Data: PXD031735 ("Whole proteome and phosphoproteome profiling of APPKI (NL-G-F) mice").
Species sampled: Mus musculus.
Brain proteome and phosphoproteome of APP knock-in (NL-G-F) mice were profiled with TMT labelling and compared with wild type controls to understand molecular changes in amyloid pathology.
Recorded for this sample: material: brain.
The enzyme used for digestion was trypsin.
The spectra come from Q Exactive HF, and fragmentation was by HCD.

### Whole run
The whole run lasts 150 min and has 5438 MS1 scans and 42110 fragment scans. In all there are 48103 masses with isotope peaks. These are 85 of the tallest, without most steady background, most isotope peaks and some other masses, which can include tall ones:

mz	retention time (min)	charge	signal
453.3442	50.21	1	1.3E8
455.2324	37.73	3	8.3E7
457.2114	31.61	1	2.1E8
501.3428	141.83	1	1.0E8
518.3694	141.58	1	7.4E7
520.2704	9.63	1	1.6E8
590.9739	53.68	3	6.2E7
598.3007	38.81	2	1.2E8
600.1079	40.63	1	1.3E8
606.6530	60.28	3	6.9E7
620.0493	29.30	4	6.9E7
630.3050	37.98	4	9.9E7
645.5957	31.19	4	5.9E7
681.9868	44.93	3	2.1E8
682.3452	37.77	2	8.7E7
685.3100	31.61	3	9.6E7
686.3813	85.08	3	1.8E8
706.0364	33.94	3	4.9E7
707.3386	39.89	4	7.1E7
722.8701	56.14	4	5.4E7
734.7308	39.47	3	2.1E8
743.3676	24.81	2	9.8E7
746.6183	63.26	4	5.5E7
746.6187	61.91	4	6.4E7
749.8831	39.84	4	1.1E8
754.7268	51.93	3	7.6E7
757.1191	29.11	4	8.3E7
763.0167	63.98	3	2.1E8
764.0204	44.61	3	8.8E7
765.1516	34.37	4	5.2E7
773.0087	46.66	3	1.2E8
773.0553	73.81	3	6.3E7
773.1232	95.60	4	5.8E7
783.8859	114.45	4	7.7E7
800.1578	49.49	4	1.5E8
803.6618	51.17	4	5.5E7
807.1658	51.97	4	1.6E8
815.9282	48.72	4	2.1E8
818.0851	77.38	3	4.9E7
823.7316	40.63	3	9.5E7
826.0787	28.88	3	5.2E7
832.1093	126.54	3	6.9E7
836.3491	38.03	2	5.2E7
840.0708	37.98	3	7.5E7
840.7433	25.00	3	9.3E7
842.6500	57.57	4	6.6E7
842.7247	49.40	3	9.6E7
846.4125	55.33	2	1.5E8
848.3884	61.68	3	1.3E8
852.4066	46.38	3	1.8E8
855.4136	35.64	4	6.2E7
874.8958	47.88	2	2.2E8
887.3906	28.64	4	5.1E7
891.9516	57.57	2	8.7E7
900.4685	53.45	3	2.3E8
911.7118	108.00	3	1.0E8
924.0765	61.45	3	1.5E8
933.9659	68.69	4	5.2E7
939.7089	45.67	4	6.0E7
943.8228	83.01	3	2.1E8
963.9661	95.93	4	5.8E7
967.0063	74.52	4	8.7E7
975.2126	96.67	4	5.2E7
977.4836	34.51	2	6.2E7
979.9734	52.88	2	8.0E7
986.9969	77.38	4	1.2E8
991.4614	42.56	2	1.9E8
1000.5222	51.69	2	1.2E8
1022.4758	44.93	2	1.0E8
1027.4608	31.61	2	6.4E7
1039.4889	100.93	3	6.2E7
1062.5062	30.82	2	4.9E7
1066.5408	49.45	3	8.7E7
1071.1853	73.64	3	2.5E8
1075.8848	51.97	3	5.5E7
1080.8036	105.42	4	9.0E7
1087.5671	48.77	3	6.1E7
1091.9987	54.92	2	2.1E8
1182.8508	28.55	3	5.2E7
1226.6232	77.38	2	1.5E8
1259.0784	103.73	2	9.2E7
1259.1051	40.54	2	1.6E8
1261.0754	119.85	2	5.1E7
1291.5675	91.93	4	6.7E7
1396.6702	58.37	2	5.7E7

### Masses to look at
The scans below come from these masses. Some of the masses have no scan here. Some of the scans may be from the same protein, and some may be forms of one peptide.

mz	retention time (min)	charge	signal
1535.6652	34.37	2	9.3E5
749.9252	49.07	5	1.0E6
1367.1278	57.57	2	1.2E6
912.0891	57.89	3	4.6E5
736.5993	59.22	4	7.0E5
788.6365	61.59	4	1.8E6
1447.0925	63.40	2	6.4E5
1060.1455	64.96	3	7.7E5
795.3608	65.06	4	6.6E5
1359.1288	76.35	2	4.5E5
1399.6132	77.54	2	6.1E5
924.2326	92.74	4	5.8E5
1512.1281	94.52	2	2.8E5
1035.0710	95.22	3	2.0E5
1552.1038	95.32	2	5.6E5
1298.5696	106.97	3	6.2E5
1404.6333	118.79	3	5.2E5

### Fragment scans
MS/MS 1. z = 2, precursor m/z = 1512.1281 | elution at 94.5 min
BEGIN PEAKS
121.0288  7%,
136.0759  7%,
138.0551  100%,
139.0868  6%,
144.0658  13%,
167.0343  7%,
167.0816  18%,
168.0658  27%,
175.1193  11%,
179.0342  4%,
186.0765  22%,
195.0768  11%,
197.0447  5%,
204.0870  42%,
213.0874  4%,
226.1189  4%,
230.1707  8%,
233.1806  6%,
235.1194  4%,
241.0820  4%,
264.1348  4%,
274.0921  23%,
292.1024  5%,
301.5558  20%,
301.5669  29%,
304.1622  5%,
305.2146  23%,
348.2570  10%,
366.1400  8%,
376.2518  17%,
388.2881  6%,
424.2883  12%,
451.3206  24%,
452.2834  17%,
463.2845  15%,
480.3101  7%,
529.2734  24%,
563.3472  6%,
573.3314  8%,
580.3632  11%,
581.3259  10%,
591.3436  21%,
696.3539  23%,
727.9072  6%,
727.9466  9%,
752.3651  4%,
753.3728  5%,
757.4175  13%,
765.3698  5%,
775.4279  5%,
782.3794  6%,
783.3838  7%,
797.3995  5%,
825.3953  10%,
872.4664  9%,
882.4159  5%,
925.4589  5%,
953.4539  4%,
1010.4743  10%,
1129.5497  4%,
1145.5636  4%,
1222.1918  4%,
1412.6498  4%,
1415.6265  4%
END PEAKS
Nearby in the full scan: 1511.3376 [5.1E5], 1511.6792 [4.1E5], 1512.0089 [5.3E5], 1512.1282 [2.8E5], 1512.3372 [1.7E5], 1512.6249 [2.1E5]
Ranking:
* [+304.2071]-FEDEGAGFEES[+79.9663]S[+79.9663]ETGDYEEK[+304.2071] (80%)
* [+304.2071]-FEDEGAGFEESS[+79.9663]ET[+79.9663]GDYEEK[+304.2071] (5%)
* [+304.2071]-FEDEGAGFEES[+79.9663]SET[+79.9663]GDYEEK[+304.2071] (5%)
Protein: Microtubule-associated protein 1B (Map1b, P14873)
Peak annotations, assuming the first: 451.3206 [y1], 580.3632 [y2], 872.4664 [y4], 1145.5636 [y7], 452.2834 [b1], 581.3259 [b2], 696.3539 [b3], 825.3953 [b4], 882.4159 [b5], 953.4539 [b6], 1010.4743 [b7], 1415.6265 [b10], 424.2883 [a1], 797.3995 [a4], 925.4589 [a6], 136.0759 [Imm-Y], 305.2146 [cleaved tag]

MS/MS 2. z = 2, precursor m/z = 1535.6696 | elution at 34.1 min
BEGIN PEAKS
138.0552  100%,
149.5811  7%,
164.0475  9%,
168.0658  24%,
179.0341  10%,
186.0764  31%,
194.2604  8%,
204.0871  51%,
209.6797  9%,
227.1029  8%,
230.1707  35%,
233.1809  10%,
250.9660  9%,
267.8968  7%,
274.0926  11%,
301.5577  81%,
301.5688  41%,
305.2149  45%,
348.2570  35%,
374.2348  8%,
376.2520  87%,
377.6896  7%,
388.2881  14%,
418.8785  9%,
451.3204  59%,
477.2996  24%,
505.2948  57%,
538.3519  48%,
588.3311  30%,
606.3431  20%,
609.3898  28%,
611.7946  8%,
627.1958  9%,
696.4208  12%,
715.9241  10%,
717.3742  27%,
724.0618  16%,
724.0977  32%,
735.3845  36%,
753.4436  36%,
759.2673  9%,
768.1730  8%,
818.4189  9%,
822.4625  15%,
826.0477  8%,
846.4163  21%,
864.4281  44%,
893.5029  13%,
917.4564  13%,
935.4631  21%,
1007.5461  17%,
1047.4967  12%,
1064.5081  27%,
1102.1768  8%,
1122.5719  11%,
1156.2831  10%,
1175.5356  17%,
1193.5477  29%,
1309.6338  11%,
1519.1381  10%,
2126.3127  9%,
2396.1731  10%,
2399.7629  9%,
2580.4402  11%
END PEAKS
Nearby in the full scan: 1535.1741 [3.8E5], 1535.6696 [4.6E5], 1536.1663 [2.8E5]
Ranking:
* [+304.2071]-AETEEAEEPEEDGEDNAS[+79.9663]GSASK[+304.2071] as its M+1 isotope (99%)
Protein: Microtubule-associated protein 1B (Map1b, P14873)
Peak annotations: 451.3204 [y1], 538.3519 [y2], 609.3898 [y3], 696.4208 [y4], 753.4436 [y5], 376.2520 [b1], 505.2948 [b2], 606.3431 [b3], 735.3845 [b4], 864.4281 [b5], 935.4631 [b6], 1064.5081 [b7], 1193.5477 [b8], 822.4625 [y6-H3PO4], 893.5029 [y7-H3PO4], 1007.5461 [y8-H3PO4], 1122.5719 [y9-H3PO4], 588.3311 [b3-H2O], 717.3742 [b4-H2O], 846.4163 [b5-H2O], 917.4564 [b6-H2O], 1175.5356 [b8-H2O], 348.2570 [a1], 477.2996 [a2], 227.1029 [EP internal], 305.2149 [cleaved tag]

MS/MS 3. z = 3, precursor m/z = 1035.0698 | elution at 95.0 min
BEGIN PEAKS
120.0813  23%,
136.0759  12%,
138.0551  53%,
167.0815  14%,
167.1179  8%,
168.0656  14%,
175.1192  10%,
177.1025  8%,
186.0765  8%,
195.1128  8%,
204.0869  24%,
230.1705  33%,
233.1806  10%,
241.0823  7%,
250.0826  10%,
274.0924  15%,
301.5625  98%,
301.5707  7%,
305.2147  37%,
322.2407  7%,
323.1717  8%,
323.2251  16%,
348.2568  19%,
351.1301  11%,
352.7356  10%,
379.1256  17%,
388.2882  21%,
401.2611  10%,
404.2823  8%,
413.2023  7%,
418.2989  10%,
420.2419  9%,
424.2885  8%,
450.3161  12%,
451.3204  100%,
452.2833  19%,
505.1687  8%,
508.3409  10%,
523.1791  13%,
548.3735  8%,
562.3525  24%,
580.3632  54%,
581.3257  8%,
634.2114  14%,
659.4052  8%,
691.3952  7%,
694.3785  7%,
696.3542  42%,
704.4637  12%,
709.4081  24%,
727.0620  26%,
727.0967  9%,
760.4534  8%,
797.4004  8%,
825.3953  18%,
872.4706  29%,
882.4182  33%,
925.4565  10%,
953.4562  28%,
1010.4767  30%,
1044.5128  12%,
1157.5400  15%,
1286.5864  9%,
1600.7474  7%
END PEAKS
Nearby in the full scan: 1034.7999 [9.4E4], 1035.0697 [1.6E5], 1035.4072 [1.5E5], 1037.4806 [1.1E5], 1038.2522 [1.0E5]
Ranking:
* [+304.2071]-FEDEGAGFEES[+79.9663]S[+79.9663]ET[+79.9663]GDYEEK[+304.2071] (95%)
Protein: Microtubule-associated protein 1B (Map1b, P14873)
Peak annotations: 451.3204 [y1], 580.3632 [y2], 709.4081 [y3], 872.4706 [y4], 1044.5128 [y6], 452.2833 [b1], 581.3257 [b2], 696.3542 [b3], 825.3953 [b4], 882.4182 [b5], 953.4562 [b6], 1010.4767 [b7], 1157.5400 [b8], 1286.5864 [b9], 562.3525 [y2-H2O], 691.3952 [y3-H2O], 424.2885 [a1], 797.4004 [a4], 925.4565 [a6], 120.0813 [Imm-F], 136.0759 [Imm-Y], 305.2147 [cleaved tag]

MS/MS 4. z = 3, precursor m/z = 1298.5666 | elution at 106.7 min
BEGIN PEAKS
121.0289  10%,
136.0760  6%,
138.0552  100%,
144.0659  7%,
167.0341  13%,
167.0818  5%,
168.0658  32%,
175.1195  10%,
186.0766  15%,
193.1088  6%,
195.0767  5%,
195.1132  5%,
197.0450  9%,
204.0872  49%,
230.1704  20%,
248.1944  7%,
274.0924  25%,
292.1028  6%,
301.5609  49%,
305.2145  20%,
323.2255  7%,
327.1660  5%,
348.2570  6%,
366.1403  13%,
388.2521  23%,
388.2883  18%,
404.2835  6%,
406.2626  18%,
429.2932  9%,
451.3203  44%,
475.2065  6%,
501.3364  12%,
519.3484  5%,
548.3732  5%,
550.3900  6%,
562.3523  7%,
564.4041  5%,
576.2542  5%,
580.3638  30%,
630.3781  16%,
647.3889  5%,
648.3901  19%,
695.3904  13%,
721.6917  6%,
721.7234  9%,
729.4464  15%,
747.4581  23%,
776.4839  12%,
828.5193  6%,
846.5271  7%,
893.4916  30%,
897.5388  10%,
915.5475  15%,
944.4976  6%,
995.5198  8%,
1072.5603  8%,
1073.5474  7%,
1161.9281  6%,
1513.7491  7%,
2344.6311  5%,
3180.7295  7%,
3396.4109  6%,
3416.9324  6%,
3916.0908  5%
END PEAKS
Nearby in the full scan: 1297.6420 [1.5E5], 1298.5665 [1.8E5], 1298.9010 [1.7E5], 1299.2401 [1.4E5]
Ranking:
* [+304.2071]-TLEVVS[+79.9663]PS[+79.9663]QS[+79.9663]VTGSAGHTPYYQS[+79.9663]PTDEK[+304.2071] (35%)
* [+304.2071]-TLEVVS[+79.9663]PS[+79.9663]QSVT[+79.9663]GSAGHTPYYQS[+79.9663]PTDEK[+304.2071] (25%)
* [+304.2071]-TLEVVS[+79.9663]PSQS[+79.9663]VT[+79.9663]GSAGHTPYYQS[+79.9663]PTDEK[+304.2071] (15%)
Protein: Microtubule-associated protein 1B (Map1b, P14873), if the peptide is right
Peak annotations, assuming the first: 451.3203 [y1], 580.3638 [y2], 695.3904 [y3], 893.4916 [y5], 406.2626 [b1], 519.3484 [b2], 648.3901 [b3], 747.4581 [b4], 846.5271 [b5], 562.3523 [y2-H2O], 1513.7491 [y10-H3PO4], 501.3364 [b2-H2O], 630.3781 [b3-H2O], 729.4464 [b4-H2O], 828.5193 [b5-H2O], 915.5475 [b6-H3PO4], 995.5198 [b6-H2O], 366.1403 [VVS[+79.9663] internal], 136.0760 [Imm-Y], 305.2145 [cleaved tag]

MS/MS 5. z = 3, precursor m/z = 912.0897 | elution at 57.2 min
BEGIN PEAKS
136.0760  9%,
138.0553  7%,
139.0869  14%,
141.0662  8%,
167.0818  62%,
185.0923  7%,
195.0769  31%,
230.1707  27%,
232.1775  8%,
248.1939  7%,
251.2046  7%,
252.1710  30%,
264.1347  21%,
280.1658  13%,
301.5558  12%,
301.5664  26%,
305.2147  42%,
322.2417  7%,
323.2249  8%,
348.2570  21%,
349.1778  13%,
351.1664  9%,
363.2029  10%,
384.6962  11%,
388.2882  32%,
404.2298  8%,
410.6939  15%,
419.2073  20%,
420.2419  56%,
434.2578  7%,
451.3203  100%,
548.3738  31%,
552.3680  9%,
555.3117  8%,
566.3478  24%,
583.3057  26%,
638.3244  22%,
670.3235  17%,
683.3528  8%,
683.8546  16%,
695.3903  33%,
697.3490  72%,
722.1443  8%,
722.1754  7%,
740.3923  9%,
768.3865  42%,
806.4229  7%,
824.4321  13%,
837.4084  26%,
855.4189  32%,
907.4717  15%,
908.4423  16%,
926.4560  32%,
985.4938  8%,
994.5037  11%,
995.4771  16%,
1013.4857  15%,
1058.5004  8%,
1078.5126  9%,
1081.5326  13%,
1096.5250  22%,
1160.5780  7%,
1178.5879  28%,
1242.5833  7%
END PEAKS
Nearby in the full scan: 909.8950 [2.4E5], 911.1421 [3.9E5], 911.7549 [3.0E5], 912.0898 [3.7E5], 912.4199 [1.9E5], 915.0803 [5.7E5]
Ranking:
* [+304.2071]-DYNASASTIS[+79.9663]PPSSM[+15.9949]EEDK[+304.2071] as its M+1 isotope (80%)
* [+304.2071]-DYNASAST[+79.9663]ISPPSSM[+15.9949]EEDK[+304.2071] as its M+1 isotope (20%)
Protein: Microtubule-associated protein 1B (Map1b, P14873)
Peak annotations, assuming the first: 451.3203 [y1], 566.3478 [y2], 695.3903 [y3], 824.4321 [y4], 1058.5004 [y6], 1242.5833 [y8], 670.3235 [y9(2+)], 420.2419 [b1], 583.3057 [b2], 697.3490 [b3], 768.3865 [b4], 855.4189 [b5], 926.4560 [b6], 1013.4857 [b7], 806.4229 [y4-H2O], 907.4717 [y5-CH4SO], 994.5037 [y6-CH4SO], 1081.5326 [y7-CH4SO], 1178.5879 [y8-CH4SO], 638.3244 [y9-CH4SO(2+)], 837.4084 [b5-H2O], 908.4423 [b6-H2O], 995.4771 [b7-H2O], 1096.5250 [b8-H2O], 555.3117 [a2], 740.3923 [a4], 985.4938 [a7], 167.0818 [PS-H2O internal], 185.0923 [PS internal], 136.0760 [Imm-Y], 305.2147 [cleaved tag]

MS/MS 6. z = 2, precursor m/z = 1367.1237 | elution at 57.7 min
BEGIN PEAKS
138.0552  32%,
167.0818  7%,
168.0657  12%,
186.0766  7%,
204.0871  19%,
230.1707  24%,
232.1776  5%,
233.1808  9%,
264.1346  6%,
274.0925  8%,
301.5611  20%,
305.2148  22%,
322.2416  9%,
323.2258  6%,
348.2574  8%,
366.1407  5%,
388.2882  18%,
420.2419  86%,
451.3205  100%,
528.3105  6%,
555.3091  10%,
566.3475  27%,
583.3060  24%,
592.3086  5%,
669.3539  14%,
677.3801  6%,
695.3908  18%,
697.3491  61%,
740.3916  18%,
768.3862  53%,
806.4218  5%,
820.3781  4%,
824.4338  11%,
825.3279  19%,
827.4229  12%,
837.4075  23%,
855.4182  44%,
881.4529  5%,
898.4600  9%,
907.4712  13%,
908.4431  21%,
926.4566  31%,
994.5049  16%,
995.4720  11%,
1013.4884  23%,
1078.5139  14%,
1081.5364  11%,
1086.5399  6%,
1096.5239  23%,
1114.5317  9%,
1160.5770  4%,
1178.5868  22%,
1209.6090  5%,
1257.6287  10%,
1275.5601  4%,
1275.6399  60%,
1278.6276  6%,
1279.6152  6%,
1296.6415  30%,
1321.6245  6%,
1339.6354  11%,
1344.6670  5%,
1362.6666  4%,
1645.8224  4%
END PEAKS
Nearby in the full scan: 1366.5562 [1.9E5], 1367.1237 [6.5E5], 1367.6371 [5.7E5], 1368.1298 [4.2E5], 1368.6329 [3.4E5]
Ranking:
* [+304.2071]-DYNASASTIS[+79.9663]PPSSM[+15.9949]EEDK[+304.2071] (95%)
Protein: Microtubule-associated protein 1B (Map1b, P14873)
Peak annotations: 451.3205 [y1], 566.3475 [y2], 695.3908 [y3], 824.4338 [y4], 1339.6354 [y9], 420.2419 [b1], 583.3060 [b2], 697.3491 [b3], 768.3862 [b4], 855.4182 [b5], 926.4566 [b6], 1013.4884 [b7], 1114.5317 [b8], 677.3801 [y3-H2O], 806.4218 [y4-H2O], 907.4712 [y5-CH4SO], 994.5049 [y6-CH4SO], 1081.5364 [y7-CH4SO], 1178.5868 [y8-CH4SO], 1275.6399 [y9-CH4SO], 1321.6245 [y9-H2O], 837.4075 [b5-H2O], 908.4431 [b6-H2O], 995.4720 [b7-H2O], 1096.5239 [b8-H2O], 1209.6090 [b9-H2O], 1296.6415 [b10-H3PO4], 555.3091 [a2], 669.3539 [a3], 740.3916 [a4], 827.4229 [a5], 898.4600 [a6], 1086.5399 [a8], 305.2148 [cleaved tag]

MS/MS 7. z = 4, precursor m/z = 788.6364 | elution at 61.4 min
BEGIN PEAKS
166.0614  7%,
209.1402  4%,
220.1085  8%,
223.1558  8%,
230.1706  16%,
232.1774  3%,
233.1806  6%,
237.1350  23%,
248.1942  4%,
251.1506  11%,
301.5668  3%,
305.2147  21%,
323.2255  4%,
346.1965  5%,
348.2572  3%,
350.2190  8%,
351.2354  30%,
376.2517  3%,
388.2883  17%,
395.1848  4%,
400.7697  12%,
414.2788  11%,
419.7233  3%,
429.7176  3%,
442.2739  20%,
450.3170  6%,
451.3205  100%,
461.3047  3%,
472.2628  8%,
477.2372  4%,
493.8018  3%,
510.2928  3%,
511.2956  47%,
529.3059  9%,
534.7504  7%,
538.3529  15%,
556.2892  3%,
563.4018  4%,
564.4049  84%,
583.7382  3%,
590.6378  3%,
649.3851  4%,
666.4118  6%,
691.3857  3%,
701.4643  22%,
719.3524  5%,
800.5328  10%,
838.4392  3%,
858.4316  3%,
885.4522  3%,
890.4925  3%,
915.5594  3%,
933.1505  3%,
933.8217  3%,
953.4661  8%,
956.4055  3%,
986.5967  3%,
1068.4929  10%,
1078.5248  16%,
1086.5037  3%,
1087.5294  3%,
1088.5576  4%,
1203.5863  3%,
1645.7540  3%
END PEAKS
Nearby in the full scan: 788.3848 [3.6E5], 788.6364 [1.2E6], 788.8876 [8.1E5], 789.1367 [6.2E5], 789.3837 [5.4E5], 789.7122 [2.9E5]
Ranking:
* [+304.2071]-HSPT[+79.9663]EDDES[+79.9663]AK[+304.2071]AEADVHLK[+304.2071] (55%)
* [+304.2071]-HS[+79.9663]PTEDDES[+79.9663]AK[+304.2071]AEADVHLK[+304.2071] (45%)
Protein: Microtubule-associated protein 1B (Map1b, P14873)
Peak annotations, assuming the first: 451.3205 [y1], 564.4049 [y2], 701.4643 [y3], 351.2354 [y3(2+)], 800.5328 [y4], 400.7697 [y4(2+)], 915.5594 [y5], 986.5967 [y6], 493.8018 [y6(2+)], 442.2739 [b1], 529.3059 [b2], 583.7382 [b7(2+)], 511.2956 [b2-H2O], 395.1848 [b4-H2O(2+)], 838.4392 [b5-H3PO4], 419.7233 [b5-H3PO4(2+)], 953.4661 [b6-H3PO4], 477.2372 [b6-H3PO4(2+)], 1068.4929 [b7-H3PO4], 534.7504 [b7-H3PO4(2+)], 414.2788 [a1], 209.1402 [VH-CO internal], 223.1558 [HL-CO internal], 237.1350 [VH internal], 251.1506 [HL internal], 350.2190 [VHL internal], 305.2147 [cleaved tag]

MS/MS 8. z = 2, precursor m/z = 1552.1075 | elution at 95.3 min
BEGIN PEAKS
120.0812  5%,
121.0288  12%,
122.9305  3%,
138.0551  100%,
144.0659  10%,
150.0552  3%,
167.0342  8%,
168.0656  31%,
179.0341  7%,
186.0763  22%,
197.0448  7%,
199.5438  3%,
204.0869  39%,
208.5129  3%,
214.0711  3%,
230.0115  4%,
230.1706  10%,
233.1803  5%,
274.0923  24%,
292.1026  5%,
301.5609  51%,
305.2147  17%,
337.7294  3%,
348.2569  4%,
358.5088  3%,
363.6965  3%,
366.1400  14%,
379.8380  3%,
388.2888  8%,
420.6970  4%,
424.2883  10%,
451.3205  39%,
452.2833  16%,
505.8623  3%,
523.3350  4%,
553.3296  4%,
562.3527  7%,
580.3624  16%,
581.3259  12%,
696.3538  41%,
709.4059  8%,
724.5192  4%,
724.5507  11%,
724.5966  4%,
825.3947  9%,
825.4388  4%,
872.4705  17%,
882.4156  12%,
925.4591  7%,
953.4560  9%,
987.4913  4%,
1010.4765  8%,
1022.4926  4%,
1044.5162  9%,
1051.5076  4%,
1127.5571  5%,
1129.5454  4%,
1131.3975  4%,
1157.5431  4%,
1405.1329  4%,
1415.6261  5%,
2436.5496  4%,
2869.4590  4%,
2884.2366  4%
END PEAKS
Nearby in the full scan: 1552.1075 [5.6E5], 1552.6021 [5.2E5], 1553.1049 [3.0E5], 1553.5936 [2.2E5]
The same neutral mass as scan 3, at another charge and at about the same time. The peaks in common include that scan's b6, b7, b8, y1, y2, y3, y4 and y6.
Ranking:
* [+304.2071]-FEDEGAGFEES[+79.9663]S[+79.9663]ET[+79.9663]GDYEEK[+304.2071] (95%)
Protein: Microtubule-associated protein 1B (Map1b, P14873)
Peak annotations: 451.3205 [y1], 580.3624 [y2], 709.4059 [y3], 872.4705 [y4], 987.4913 [y5], 1044.5162 [y6], 452.2833 [b1], 581.3259 [b2], 696.3538 [b3], 825.3947 [b4], 882.4156 [b5], 953.4560 [b6], 1010.4765 [b7], 1157.5431 [b8], 1415.6261 [b10], 562.3527 [y2-H2O], 1127.5571 [y7-H3PO4], 1131.3975 [y16-NH3(2+)], 424.2883 [a1], 553.3296 [a2], 925.4591 [a6], 1129.5454 [a8], 120.0812 [Imm-F], 305.2147 [cleaved tag]

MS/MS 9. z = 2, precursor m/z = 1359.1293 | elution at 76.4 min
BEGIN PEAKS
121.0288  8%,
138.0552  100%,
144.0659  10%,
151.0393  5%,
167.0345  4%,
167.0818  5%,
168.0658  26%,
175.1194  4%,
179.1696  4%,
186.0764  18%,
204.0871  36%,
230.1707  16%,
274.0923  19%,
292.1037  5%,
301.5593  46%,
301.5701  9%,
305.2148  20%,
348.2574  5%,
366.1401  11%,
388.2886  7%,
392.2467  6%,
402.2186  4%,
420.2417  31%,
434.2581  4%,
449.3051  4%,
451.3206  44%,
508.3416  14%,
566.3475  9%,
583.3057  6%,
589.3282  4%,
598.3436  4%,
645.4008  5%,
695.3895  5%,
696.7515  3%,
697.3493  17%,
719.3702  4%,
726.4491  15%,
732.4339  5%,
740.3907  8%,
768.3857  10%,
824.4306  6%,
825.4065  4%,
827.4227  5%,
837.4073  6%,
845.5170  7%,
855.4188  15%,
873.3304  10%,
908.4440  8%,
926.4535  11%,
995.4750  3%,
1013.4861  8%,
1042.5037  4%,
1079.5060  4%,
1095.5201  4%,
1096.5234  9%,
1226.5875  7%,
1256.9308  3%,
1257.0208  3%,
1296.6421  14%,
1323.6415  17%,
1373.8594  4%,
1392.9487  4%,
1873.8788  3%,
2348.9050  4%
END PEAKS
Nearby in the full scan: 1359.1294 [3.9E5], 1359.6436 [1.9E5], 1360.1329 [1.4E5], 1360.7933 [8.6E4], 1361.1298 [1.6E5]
Against scan 6, the neutral mass is about 15.99 Da lighter. Shared peaks include that scan's b4, b5, b6, b7, y1, y2, y3 and y4. Moved by the same mass: scan 6's y9 to 1323.6415.
Ranking:
* [+304.2071]-DYNASASTIS[+79.9663]PPSSMEEDK[+304.2071] (75%)
* [+304.2071]-DYNASAST[+79.9663]ISPPSSMEEDK[+304.2071] (20%)
Protein: Microtubule-associated protein 1B (Map1b, P14873)
Peak annotations, assuming the first: 451.3206 [y1], 566.3475 [y2], 695.3895 [y3], 824.4306 [y4], 1042.5037 [y6], 1226.5875 [y8], 1323.6415 [y9], 420.2417 [b1], 583.3057 [b2], 697.3493 [b3], 768.3857 [b4], 855.4188 [b5], 926.4535 [b6], 1013.4861 [b7], 837.4073 [b5-H2O], 908.4440 [b6-H2O], 995.4750 [b7-H2O], 1096.5234 [b8-H2O], 1296.6421 [b10-H3PO4], 392.2467 [a1], 740.3907 [a4], 827.4227 [a5], 305.2148 [cleaved tag]

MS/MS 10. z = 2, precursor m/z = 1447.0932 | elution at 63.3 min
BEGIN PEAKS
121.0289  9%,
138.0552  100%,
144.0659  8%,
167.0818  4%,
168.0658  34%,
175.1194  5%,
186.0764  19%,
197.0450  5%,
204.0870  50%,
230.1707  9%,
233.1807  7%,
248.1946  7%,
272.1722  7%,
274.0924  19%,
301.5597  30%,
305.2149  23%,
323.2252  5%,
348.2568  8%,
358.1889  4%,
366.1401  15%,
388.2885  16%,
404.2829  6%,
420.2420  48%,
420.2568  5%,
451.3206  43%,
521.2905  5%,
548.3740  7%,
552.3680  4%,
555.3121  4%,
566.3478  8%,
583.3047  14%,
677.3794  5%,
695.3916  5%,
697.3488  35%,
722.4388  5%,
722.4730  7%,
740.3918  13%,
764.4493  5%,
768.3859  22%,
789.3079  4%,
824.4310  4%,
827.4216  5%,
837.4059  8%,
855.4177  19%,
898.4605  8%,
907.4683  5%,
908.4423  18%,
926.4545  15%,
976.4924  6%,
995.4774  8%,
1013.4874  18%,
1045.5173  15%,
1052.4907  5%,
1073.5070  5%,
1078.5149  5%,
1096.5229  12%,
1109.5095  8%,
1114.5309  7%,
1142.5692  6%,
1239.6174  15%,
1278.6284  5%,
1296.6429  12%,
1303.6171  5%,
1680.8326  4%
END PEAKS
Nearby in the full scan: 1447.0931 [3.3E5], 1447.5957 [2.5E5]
Against scan 6, this peptide measures about 159.94 Da heavier. The peaks in common include that scan's b5, b6, b7, b8, y1, y2, y3 and y4.
Ranking:
* [+304.2071]-DYNASASTIS[+79.9663]PPS[+79.9663]S[+79.9663]M[+15.9949]EEDK[+304.2071] (90%)
Protein: Microtubule-associated protein 1B (Map1b, P14873)
Peak annotations: 451.3206 [y1], 566.3478 [y2], 695.3916 [y3], 824.4310 [y4], 420.2420 [b1], 583.3047 [b2], 697.3488 [b3], 768.3859 [b4], 855.4177 [b5], 926.4545 [b6], 1013.4874 [b7], 1114.5309 [b8], 677.3794 [y3-H2O], 907.4683 [y5-CH4SO], 837.4059 [b5-H2O], 908.4423 [b6-H2O], 995.4774 [b7-H2O], 1096.5229 [b8-H2O], 1296.6429 [b10-H3PO4], 555.3121 [a2], 740.3918 [a4], 827.4216 [a5], 898.4605 [a6], 305.2149 [cleaved tag]

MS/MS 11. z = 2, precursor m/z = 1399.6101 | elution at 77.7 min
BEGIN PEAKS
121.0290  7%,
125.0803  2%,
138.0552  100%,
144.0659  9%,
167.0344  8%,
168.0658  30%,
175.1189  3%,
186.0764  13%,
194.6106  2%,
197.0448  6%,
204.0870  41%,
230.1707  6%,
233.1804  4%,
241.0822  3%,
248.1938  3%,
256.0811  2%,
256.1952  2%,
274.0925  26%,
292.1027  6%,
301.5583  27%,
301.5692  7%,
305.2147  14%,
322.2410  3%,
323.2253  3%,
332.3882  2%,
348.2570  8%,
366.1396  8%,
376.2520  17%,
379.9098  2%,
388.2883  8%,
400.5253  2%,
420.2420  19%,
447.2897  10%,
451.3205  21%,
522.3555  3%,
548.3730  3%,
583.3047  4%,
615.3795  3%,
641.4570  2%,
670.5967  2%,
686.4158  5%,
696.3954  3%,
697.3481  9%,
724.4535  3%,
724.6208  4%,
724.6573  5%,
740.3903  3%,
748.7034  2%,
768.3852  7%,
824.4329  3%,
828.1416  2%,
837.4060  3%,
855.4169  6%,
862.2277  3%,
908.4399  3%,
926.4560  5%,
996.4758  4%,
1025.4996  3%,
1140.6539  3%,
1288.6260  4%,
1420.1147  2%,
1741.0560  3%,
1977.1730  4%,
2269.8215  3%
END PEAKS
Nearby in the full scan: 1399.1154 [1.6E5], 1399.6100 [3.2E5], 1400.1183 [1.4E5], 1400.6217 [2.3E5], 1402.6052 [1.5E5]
Ranking:
* [+304.2071]-DYNASAS[+79.9663]TIS[+79.9663]PPSSMEEDK[+304.2071] as its M+1 isotope (20%)
* [+304.2071]-DYNASASTIS[+79.9663]PPSS[+79.9663]MEEDK[+304.2071] as its M+1 isotope (15%)
* [+304.2071]-DYNASASTIS[+79.9663]PPS[+79.9663]SMEEDK[+304.2071] as its M+1 isotope (10%)
* [+304.2071]-DYNASAST[+79.9663]IS[+79.9663]PPSSMEEDK[+304.2071] as its M+1 isotope (10%)
Protein: Microtubule-associated protein 1B (Map1b, P14873), if the peptide is right
Peak annotations, assuming the first: 451.3205 [y1], 824.4329 [y4], 420.2420 [b1], 583.3047 [b2], 697.3481 [b3], 768.3852 [b4], 855.4169 [b5], 926.4560 [b6], 837.4060 [b5-H2O], 908.4399 [b6-H2O], 740.3903 [a4], 305.2147 [cleaved tag]

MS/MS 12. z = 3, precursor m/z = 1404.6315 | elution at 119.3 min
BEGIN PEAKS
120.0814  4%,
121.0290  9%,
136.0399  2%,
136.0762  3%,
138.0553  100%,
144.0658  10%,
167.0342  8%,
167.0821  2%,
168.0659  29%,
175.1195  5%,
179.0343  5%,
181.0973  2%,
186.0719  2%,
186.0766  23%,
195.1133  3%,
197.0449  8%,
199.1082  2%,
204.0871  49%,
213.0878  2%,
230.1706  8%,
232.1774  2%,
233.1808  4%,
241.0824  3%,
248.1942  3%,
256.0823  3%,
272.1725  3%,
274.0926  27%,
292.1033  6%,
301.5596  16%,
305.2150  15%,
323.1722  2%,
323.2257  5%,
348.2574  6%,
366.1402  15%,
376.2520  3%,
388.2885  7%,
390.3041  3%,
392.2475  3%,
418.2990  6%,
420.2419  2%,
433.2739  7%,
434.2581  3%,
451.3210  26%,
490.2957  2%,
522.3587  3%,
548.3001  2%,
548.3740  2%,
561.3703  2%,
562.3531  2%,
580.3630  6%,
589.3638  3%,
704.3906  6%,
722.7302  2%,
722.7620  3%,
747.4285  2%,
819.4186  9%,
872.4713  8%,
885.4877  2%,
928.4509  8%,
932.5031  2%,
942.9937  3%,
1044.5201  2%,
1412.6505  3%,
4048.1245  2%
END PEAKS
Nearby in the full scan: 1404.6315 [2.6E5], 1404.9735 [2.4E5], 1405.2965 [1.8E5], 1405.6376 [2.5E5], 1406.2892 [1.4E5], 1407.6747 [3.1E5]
Ranking:
* [+304.2071]-QGVDDIEK[+304.2071]FEDEGAGFEES[+79.9663]S[+79.9663]ETGDYEEK[+304.2071] (40%)
* [+304.2071]-QGVDDIEK[+304.2071]FEDEGAGFEESS[+79.9663]ET[+79.9663]GDYEEK[+304.2071] (25%)
* [+304.2071]-QGVDDIEK[+304.2071]FEDEGAGFEES[+79.9663]SET[+79.9663]GDYEEK[+304.2071] (25%)
Protein: Microtubule-associated protein 1B (Map1b, P14873)
Peak annotations, assuming the first: 451.3210 [y1], 580.3630 [y2], 872.4713 [y4], 1044.5201 [y6], 433.2739 [b1], 490.2957 [b2], 589.3638 [b3], 704.3906 [b4], 819.4186 [b5], 932.5031 [b6], 747.4285 [b8(2+)], 885.4877 [b10(2+)], 942.9937 [b11(2+)], 562.3531 [y2-H2O], 561.3703 [a3], 120.0814 [Imm-F], 136.0762 [Imm-Y], 305.2150 [cleaved tag]

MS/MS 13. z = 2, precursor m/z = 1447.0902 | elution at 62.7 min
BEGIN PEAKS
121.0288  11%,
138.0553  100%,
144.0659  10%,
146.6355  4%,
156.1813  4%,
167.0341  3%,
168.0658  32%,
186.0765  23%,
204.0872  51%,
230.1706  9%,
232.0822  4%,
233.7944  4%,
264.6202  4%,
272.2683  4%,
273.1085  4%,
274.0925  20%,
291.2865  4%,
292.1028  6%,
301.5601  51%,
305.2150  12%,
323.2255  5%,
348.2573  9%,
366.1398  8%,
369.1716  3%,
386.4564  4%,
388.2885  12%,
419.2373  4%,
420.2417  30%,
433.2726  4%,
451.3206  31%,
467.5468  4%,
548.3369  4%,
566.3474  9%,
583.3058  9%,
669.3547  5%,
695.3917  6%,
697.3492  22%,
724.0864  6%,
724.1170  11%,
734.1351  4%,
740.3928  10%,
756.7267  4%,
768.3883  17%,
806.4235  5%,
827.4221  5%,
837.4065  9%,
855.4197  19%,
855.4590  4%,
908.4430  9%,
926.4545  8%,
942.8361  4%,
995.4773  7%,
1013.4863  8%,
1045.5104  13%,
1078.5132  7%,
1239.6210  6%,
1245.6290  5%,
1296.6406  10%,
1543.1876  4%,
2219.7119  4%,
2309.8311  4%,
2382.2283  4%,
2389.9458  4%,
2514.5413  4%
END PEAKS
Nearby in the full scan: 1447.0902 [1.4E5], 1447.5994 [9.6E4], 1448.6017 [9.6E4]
Ranking:
* [+304.2071]-DYNASASTIS[+79.9663]PPS[+79.9663]S[+79.9663]M[+15.9949]EEDK[+304.2071] (50%)
* [+304.2071]-DYNASAST[+79.9663]ISPPS[+79.9663]S[+79.9663]M[+15.9949]EEDK[+304.2071] (30%)
* [+304.2071]-DYNASAST[+79.9663]IS[+79.9663]PPSS[+79.9663]M[+15.9949]EEDK[+304.2071] (5%)
Protein: Microtubule-associated protein 1B (Map1b, P14873)
Peak annotations, assuming the first: 451.3206 [y1], 566.3474 [y2], 695.3917 [y3], 420.2417 [b1], 583.3058 [b2], 697.3492 [b3], 768.3883 [b4], 855.4197 [b5], 926.4545 [b6], 1013.4863 [b7], 548.3369 [y2-H2O], 806.4235 [y4-H2O], 837.4065 [b5-H2O], 908.4430 [b6-H2O], 995.4773 [b7-H2O], 1296.6406 [b10-H3PO4], 2309.8311 [b17-H2O], 669.3547 [a3], 740.3928 [a4], 827.4221 [a5], 305.2150 [cleaved tag]

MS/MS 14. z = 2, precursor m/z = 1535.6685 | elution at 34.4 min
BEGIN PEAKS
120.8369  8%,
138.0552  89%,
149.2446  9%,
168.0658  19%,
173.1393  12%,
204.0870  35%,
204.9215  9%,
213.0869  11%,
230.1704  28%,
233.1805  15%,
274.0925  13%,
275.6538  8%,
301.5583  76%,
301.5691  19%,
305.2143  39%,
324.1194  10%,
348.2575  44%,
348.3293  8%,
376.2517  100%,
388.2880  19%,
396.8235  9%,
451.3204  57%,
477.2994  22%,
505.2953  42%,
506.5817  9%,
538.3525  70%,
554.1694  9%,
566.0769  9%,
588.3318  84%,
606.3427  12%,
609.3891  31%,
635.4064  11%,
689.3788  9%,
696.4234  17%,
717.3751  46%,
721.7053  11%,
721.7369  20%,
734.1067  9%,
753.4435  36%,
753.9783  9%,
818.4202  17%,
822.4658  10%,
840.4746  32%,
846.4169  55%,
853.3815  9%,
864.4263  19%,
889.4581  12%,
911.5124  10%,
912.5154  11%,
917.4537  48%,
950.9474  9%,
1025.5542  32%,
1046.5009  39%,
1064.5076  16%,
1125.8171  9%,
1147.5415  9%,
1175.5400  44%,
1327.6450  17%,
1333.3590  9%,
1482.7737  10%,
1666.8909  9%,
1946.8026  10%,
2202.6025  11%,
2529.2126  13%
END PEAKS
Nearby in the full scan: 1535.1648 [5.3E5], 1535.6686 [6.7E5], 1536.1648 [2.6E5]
Ranking:
* [+304.2071]-AET[+79.9663]EEAEEPEEDGEDNASGSASK[+304.2071] as its M+1 isotope (99%)
Protein: Microtubule-associated protein 1B (Map1b, P14873)
Peak annotations: 451.3204 [y1], 538.3525 [y2], 609.3891 [y3], 696.4234 [y4], 753.4435 [y5], 840.4746 [y6], 911.5124 [y7], 1025.5542 [y8], 376.2517 [b1], 505.2953 [b2], 822.4658 [y6-H2O], 588.3318 [b3-H3PO4], 717.3751 [b4-H3PO4], 846.4169 [b5-H3PO4], 917.4537 [b6-H3PO4], 1046.5009 [b7-H3PO4], 1175.5400 [b8-H3PO4], 1946.8026 [b15-H3PO4], 348.2575 [a1], 477.2994 [a2], 305.2143 [cleaved tag], 912.5154 [y7+i]

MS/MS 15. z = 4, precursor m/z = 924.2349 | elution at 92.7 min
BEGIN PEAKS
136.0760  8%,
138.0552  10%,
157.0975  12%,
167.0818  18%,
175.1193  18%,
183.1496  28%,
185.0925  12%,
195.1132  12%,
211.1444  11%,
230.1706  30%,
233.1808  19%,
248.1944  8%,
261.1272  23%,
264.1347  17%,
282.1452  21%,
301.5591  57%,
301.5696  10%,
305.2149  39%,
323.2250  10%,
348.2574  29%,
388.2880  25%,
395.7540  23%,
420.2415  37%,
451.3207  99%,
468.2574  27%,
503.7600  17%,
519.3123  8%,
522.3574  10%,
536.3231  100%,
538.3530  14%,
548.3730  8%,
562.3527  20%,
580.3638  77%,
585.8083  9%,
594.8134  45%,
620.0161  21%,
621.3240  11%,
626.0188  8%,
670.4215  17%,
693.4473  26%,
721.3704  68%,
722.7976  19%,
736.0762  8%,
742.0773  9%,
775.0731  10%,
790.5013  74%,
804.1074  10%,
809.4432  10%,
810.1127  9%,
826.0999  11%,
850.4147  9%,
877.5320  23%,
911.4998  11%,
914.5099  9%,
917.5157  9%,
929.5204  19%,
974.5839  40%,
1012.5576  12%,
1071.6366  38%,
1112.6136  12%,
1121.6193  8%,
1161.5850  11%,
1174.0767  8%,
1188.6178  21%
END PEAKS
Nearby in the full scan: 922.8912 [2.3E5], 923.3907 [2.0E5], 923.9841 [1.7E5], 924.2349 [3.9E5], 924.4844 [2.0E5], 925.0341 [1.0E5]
Ranking:
* [+304.2071]-DVSDERLS[+79.9663]PAK[+304.2071]S[+79.9663]PSLSPSPPSPIEK[+304.2071] as its M+1 isotope (30%)
* [+304.2071]-DVSDERLS[+79.9663]PAK[+304.2071]SPSLS[+79.9663]PSPPSPIEK[+304.2071] as its M+1 isotope (30%)
* [+304.2071]-DVSDERLS[+79.9663]PAK[+304.2071]SPSLSPS[+79.9663]PPSPIEK[+304.2071] as its M+1 isotope (30%)
* [+304.2071]-DVSDERLS[+79.9663]PAK[+304.2071]SPS[+79.9663]LSPSPPSPIEK[+304.2071] as its M+1 isotope (5%)
Protein: Microtubule-associated protein 1B (Map1b, P14873)
Peak annotations, assuming the first: 451.3207 [y1], 580.3638 [y2], 693.4473 [y3], 790.5013 [y4], 395.7540 [y4(2+)], 877.5320 [y5], 974.5839 [y6], 1071.6366 [y7], 536.3231 [y7(2+)], 420.2415 [b1], 519.3123 [b2], 721.3704 [b4], 850.4147 [b5], 503.7600 [b6(2+)], 562.3527 [y2-H2O], 1188.6178 [b8-H3PO4], 594.8134 [b8-H3PO4(2+)], 157.0975 [PS-CO internal], 167.0818 [PS-H2O internal], 183.1496 [PI-CO internal], 185.0925 [PS internal], 195.1132 [PP internal], 211.1444 [PI internal], 264.1347 [PSP-H2O internal], 282.1452 [PSP internal], 621.3240 [PPSPIE internal], 305.2149 [cleaved tag]

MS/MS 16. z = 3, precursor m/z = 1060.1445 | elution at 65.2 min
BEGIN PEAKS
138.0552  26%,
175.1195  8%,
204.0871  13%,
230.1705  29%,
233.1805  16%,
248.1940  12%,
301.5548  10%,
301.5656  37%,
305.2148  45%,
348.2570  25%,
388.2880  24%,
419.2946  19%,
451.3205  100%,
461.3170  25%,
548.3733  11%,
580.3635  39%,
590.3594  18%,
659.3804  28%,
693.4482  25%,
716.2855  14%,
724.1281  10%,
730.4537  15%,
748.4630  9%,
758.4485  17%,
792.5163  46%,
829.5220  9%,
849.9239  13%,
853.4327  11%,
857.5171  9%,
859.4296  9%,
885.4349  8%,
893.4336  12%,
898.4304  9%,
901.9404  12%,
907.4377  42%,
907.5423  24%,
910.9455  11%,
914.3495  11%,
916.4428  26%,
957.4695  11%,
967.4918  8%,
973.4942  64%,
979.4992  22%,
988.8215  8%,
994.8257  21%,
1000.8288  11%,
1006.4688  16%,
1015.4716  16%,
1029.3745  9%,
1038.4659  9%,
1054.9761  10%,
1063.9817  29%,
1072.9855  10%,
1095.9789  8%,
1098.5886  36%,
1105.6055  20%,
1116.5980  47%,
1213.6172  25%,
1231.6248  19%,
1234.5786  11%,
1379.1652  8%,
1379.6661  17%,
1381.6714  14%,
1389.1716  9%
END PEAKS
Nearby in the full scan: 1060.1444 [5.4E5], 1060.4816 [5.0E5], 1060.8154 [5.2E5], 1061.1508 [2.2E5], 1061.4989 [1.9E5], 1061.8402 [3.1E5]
Ranking:
* [+304.2071]-RES[+79.9663]VVS[+79.9663]GDDRAEEDM[+15.9949]DDVLEK[+304.2071] (99%)
Protein: Microtubule-associated protein 1B (Map1b, P14873)
Peak annotations: 451.3205 [y1], 580.3635 [y2], 693.4482 [y3], 792.5163 [y4], 907.5423 [y5], 885.4349 [y12(2+)], 461.3170 [b1], 590.3594 [b2], 1105.6055 [y7-CH4SO], 853.4327 [y12-CH4SO(2+)], 659.3804 [b3-H3PO4], 758.4485 [b4-H3PO4], 857.5171 [b5-H3PO4], 305.2148 [cleaved tag]

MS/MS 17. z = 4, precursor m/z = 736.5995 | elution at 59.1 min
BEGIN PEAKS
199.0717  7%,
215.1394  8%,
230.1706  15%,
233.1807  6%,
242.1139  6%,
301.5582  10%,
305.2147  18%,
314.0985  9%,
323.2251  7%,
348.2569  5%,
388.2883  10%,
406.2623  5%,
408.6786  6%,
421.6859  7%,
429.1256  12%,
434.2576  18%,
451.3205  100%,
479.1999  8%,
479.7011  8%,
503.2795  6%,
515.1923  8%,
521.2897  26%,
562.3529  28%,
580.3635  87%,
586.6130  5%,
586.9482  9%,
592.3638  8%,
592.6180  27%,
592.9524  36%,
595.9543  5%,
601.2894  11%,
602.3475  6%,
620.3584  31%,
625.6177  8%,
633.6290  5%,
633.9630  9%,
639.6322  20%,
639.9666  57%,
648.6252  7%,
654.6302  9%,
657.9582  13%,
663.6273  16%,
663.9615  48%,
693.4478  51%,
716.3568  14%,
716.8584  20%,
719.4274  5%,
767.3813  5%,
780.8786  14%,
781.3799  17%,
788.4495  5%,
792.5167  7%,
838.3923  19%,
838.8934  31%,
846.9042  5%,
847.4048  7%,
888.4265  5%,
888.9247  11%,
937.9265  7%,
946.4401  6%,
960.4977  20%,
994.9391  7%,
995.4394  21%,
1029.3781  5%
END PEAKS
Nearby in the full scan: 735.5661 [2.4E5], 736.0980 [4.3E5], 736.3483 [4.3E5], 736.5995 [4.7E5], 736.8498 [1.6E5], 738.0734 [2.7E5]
Ranking:
* [+304.2071]-ESVVS[+79.9663]GDDRAEEDM[+15.9949]DDVLEK[+304.2071] as its M+1 isotope (90%)
Protein: Microtubule-associated protein 1B (Map1b, P14873)
Peak annotations: 451.3205 [y1], 580.3635 [y2], 693.4478 [y3], 792.5167 [y4], 434.2576 [b1], 521.2897 [b2], 620.3584 [b3], 719.4274 [b4], 562.3529 [y2-H2O], 503.2795 [b2-H2O], 602.3475 [b3-H2O], 788.4495 [b5-H3PO4], 960.4977 [b7-H3PO4], 716.3568 [b11-H3PO4(2+)], 780.8786 [b12-H3PO4(2+)], 838.3923 [b13-H3PO4(2+)], 406.2623 [a1], 592.3638 [a3], 305.2147 [cleaved tag], 716.8584 [b11-H3PO4(2+)+i], 781.3799 [b12-H3PO4(2+)+i], 838.8934 [b13-H3PO4(2+)+i]

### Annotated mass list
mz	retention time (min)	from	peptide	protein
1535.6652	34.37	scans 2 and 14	[+304.2071]-AETEEAEEPEEDGEDNAS[+79.9663]GSASK[+304.2071] as its M+1 isotope	Map1b
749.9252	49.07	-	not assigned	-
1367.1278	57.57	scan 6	[+304.2071]-DYNASASTIS[+79.9663]PPSSM[+15.9949]EEDK[+304.2071]	Map1b
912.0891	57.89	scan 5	[+304.2071]-DYNASASTIS[+79.9663]PPSSM[+15.9949]EEDK[+304.2071] as its M+1 isotope (site uncertain)	Map1b
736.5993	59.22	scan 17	[+304.2071]-ESVVS[+79.9663]GDDRAEEDM[+15.9949]DDVLEK[+304.2071] as its M+1 isotope	Map1b
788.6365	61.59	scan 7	[+304.2071]-HSPT[+79.9663]EDDES[+79.9663]AK[+304.2071]AEADVHLK[+304.2071] (site uncertain)	Map1b
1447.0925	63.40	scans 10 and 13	[+304.2071]-DYNASASTIS[+79.9663]PPS[+79.9663]S[+79.9663]M[+15.9949]EEDK[+304.2071]	Map1b
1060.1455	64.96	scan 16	[+304.2071]-RES[+79.9663]VVS[+79.9663]GDDRAEEDM[+15.9949]DDVLEK[+304.2071]	Map1b
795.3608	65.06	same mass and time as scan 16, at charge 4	[+304.2071]-RES[+79.9663]VVS[+79.9663]GDDRAEEDM[+15.9949]DDVLEK[+304.2071]	Map1b
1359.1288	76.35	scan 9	[+304.2071]-DYNASASTIS[+79.9663]PPSSMEEDK[+304.2071] (site uncertain)	Map1b
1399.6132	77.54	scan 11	[+304.2071]-DYNASAS[+79.9663]TIS[+79.9663]PPSSMEEDK[+304.2071] as its M+1 isotope (only a guess)	Map1b, if the peptide is right
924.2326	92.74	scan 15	[+304.2071]-DVSDERLS[+79.9663]PAK[+304.2071]S[+79.9663]PSLSPSPPSPIEK[+304.2071] as its M+1 isotope (site uncertain)	Map1b
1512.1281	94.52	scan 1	[+304.2071]-FEDEGAGFEES[+79.9663]S[+79.9663]ETGDYEEK[+304.2071] (site uncertain)	Map1b
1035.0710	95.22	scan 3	[+304.2071]-FEDEGAGFEES[+79.9663]S[+79.9663]ET[+79.9663]GDYEEK[+304.2071]	Map1b
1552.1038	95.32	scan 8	[+304.2071]-FEDEGAGFEES[+79.9663]S[+79.9663]ET[+79.9663]GDYEEK[+304.2071]	Map1b
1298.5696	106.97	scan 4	[+304.2071]-TLEVVS[+79.9663]PS[+79.9663]QS[+79.9663]VTGSAGHTPYYQS[+79.9663]PTDEK[+304.2071] (only a guess)	Map1b, if the peptide is right
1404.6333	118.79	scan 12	[+304.2071]-QGVDDIEK[+304.2071]FEDEGAGFEES[+79.9663]S[+79.9663]ETGDYEEK[+304.2071] (site uncertain)	Map1b

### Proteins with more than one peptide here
- Scans 1, 2, 3, 5, 6, 7, 8, 9, 10, 12, 13, 14, 15, 16 and 17: 8 peptides of Microtubule-associated protein 1B (Map1b, P14873). These scans cover residues 915-984, 987-1007, 1195-1213 and 1240-1264 of its 2464 residues. Scans 4 and 11 may belong here too.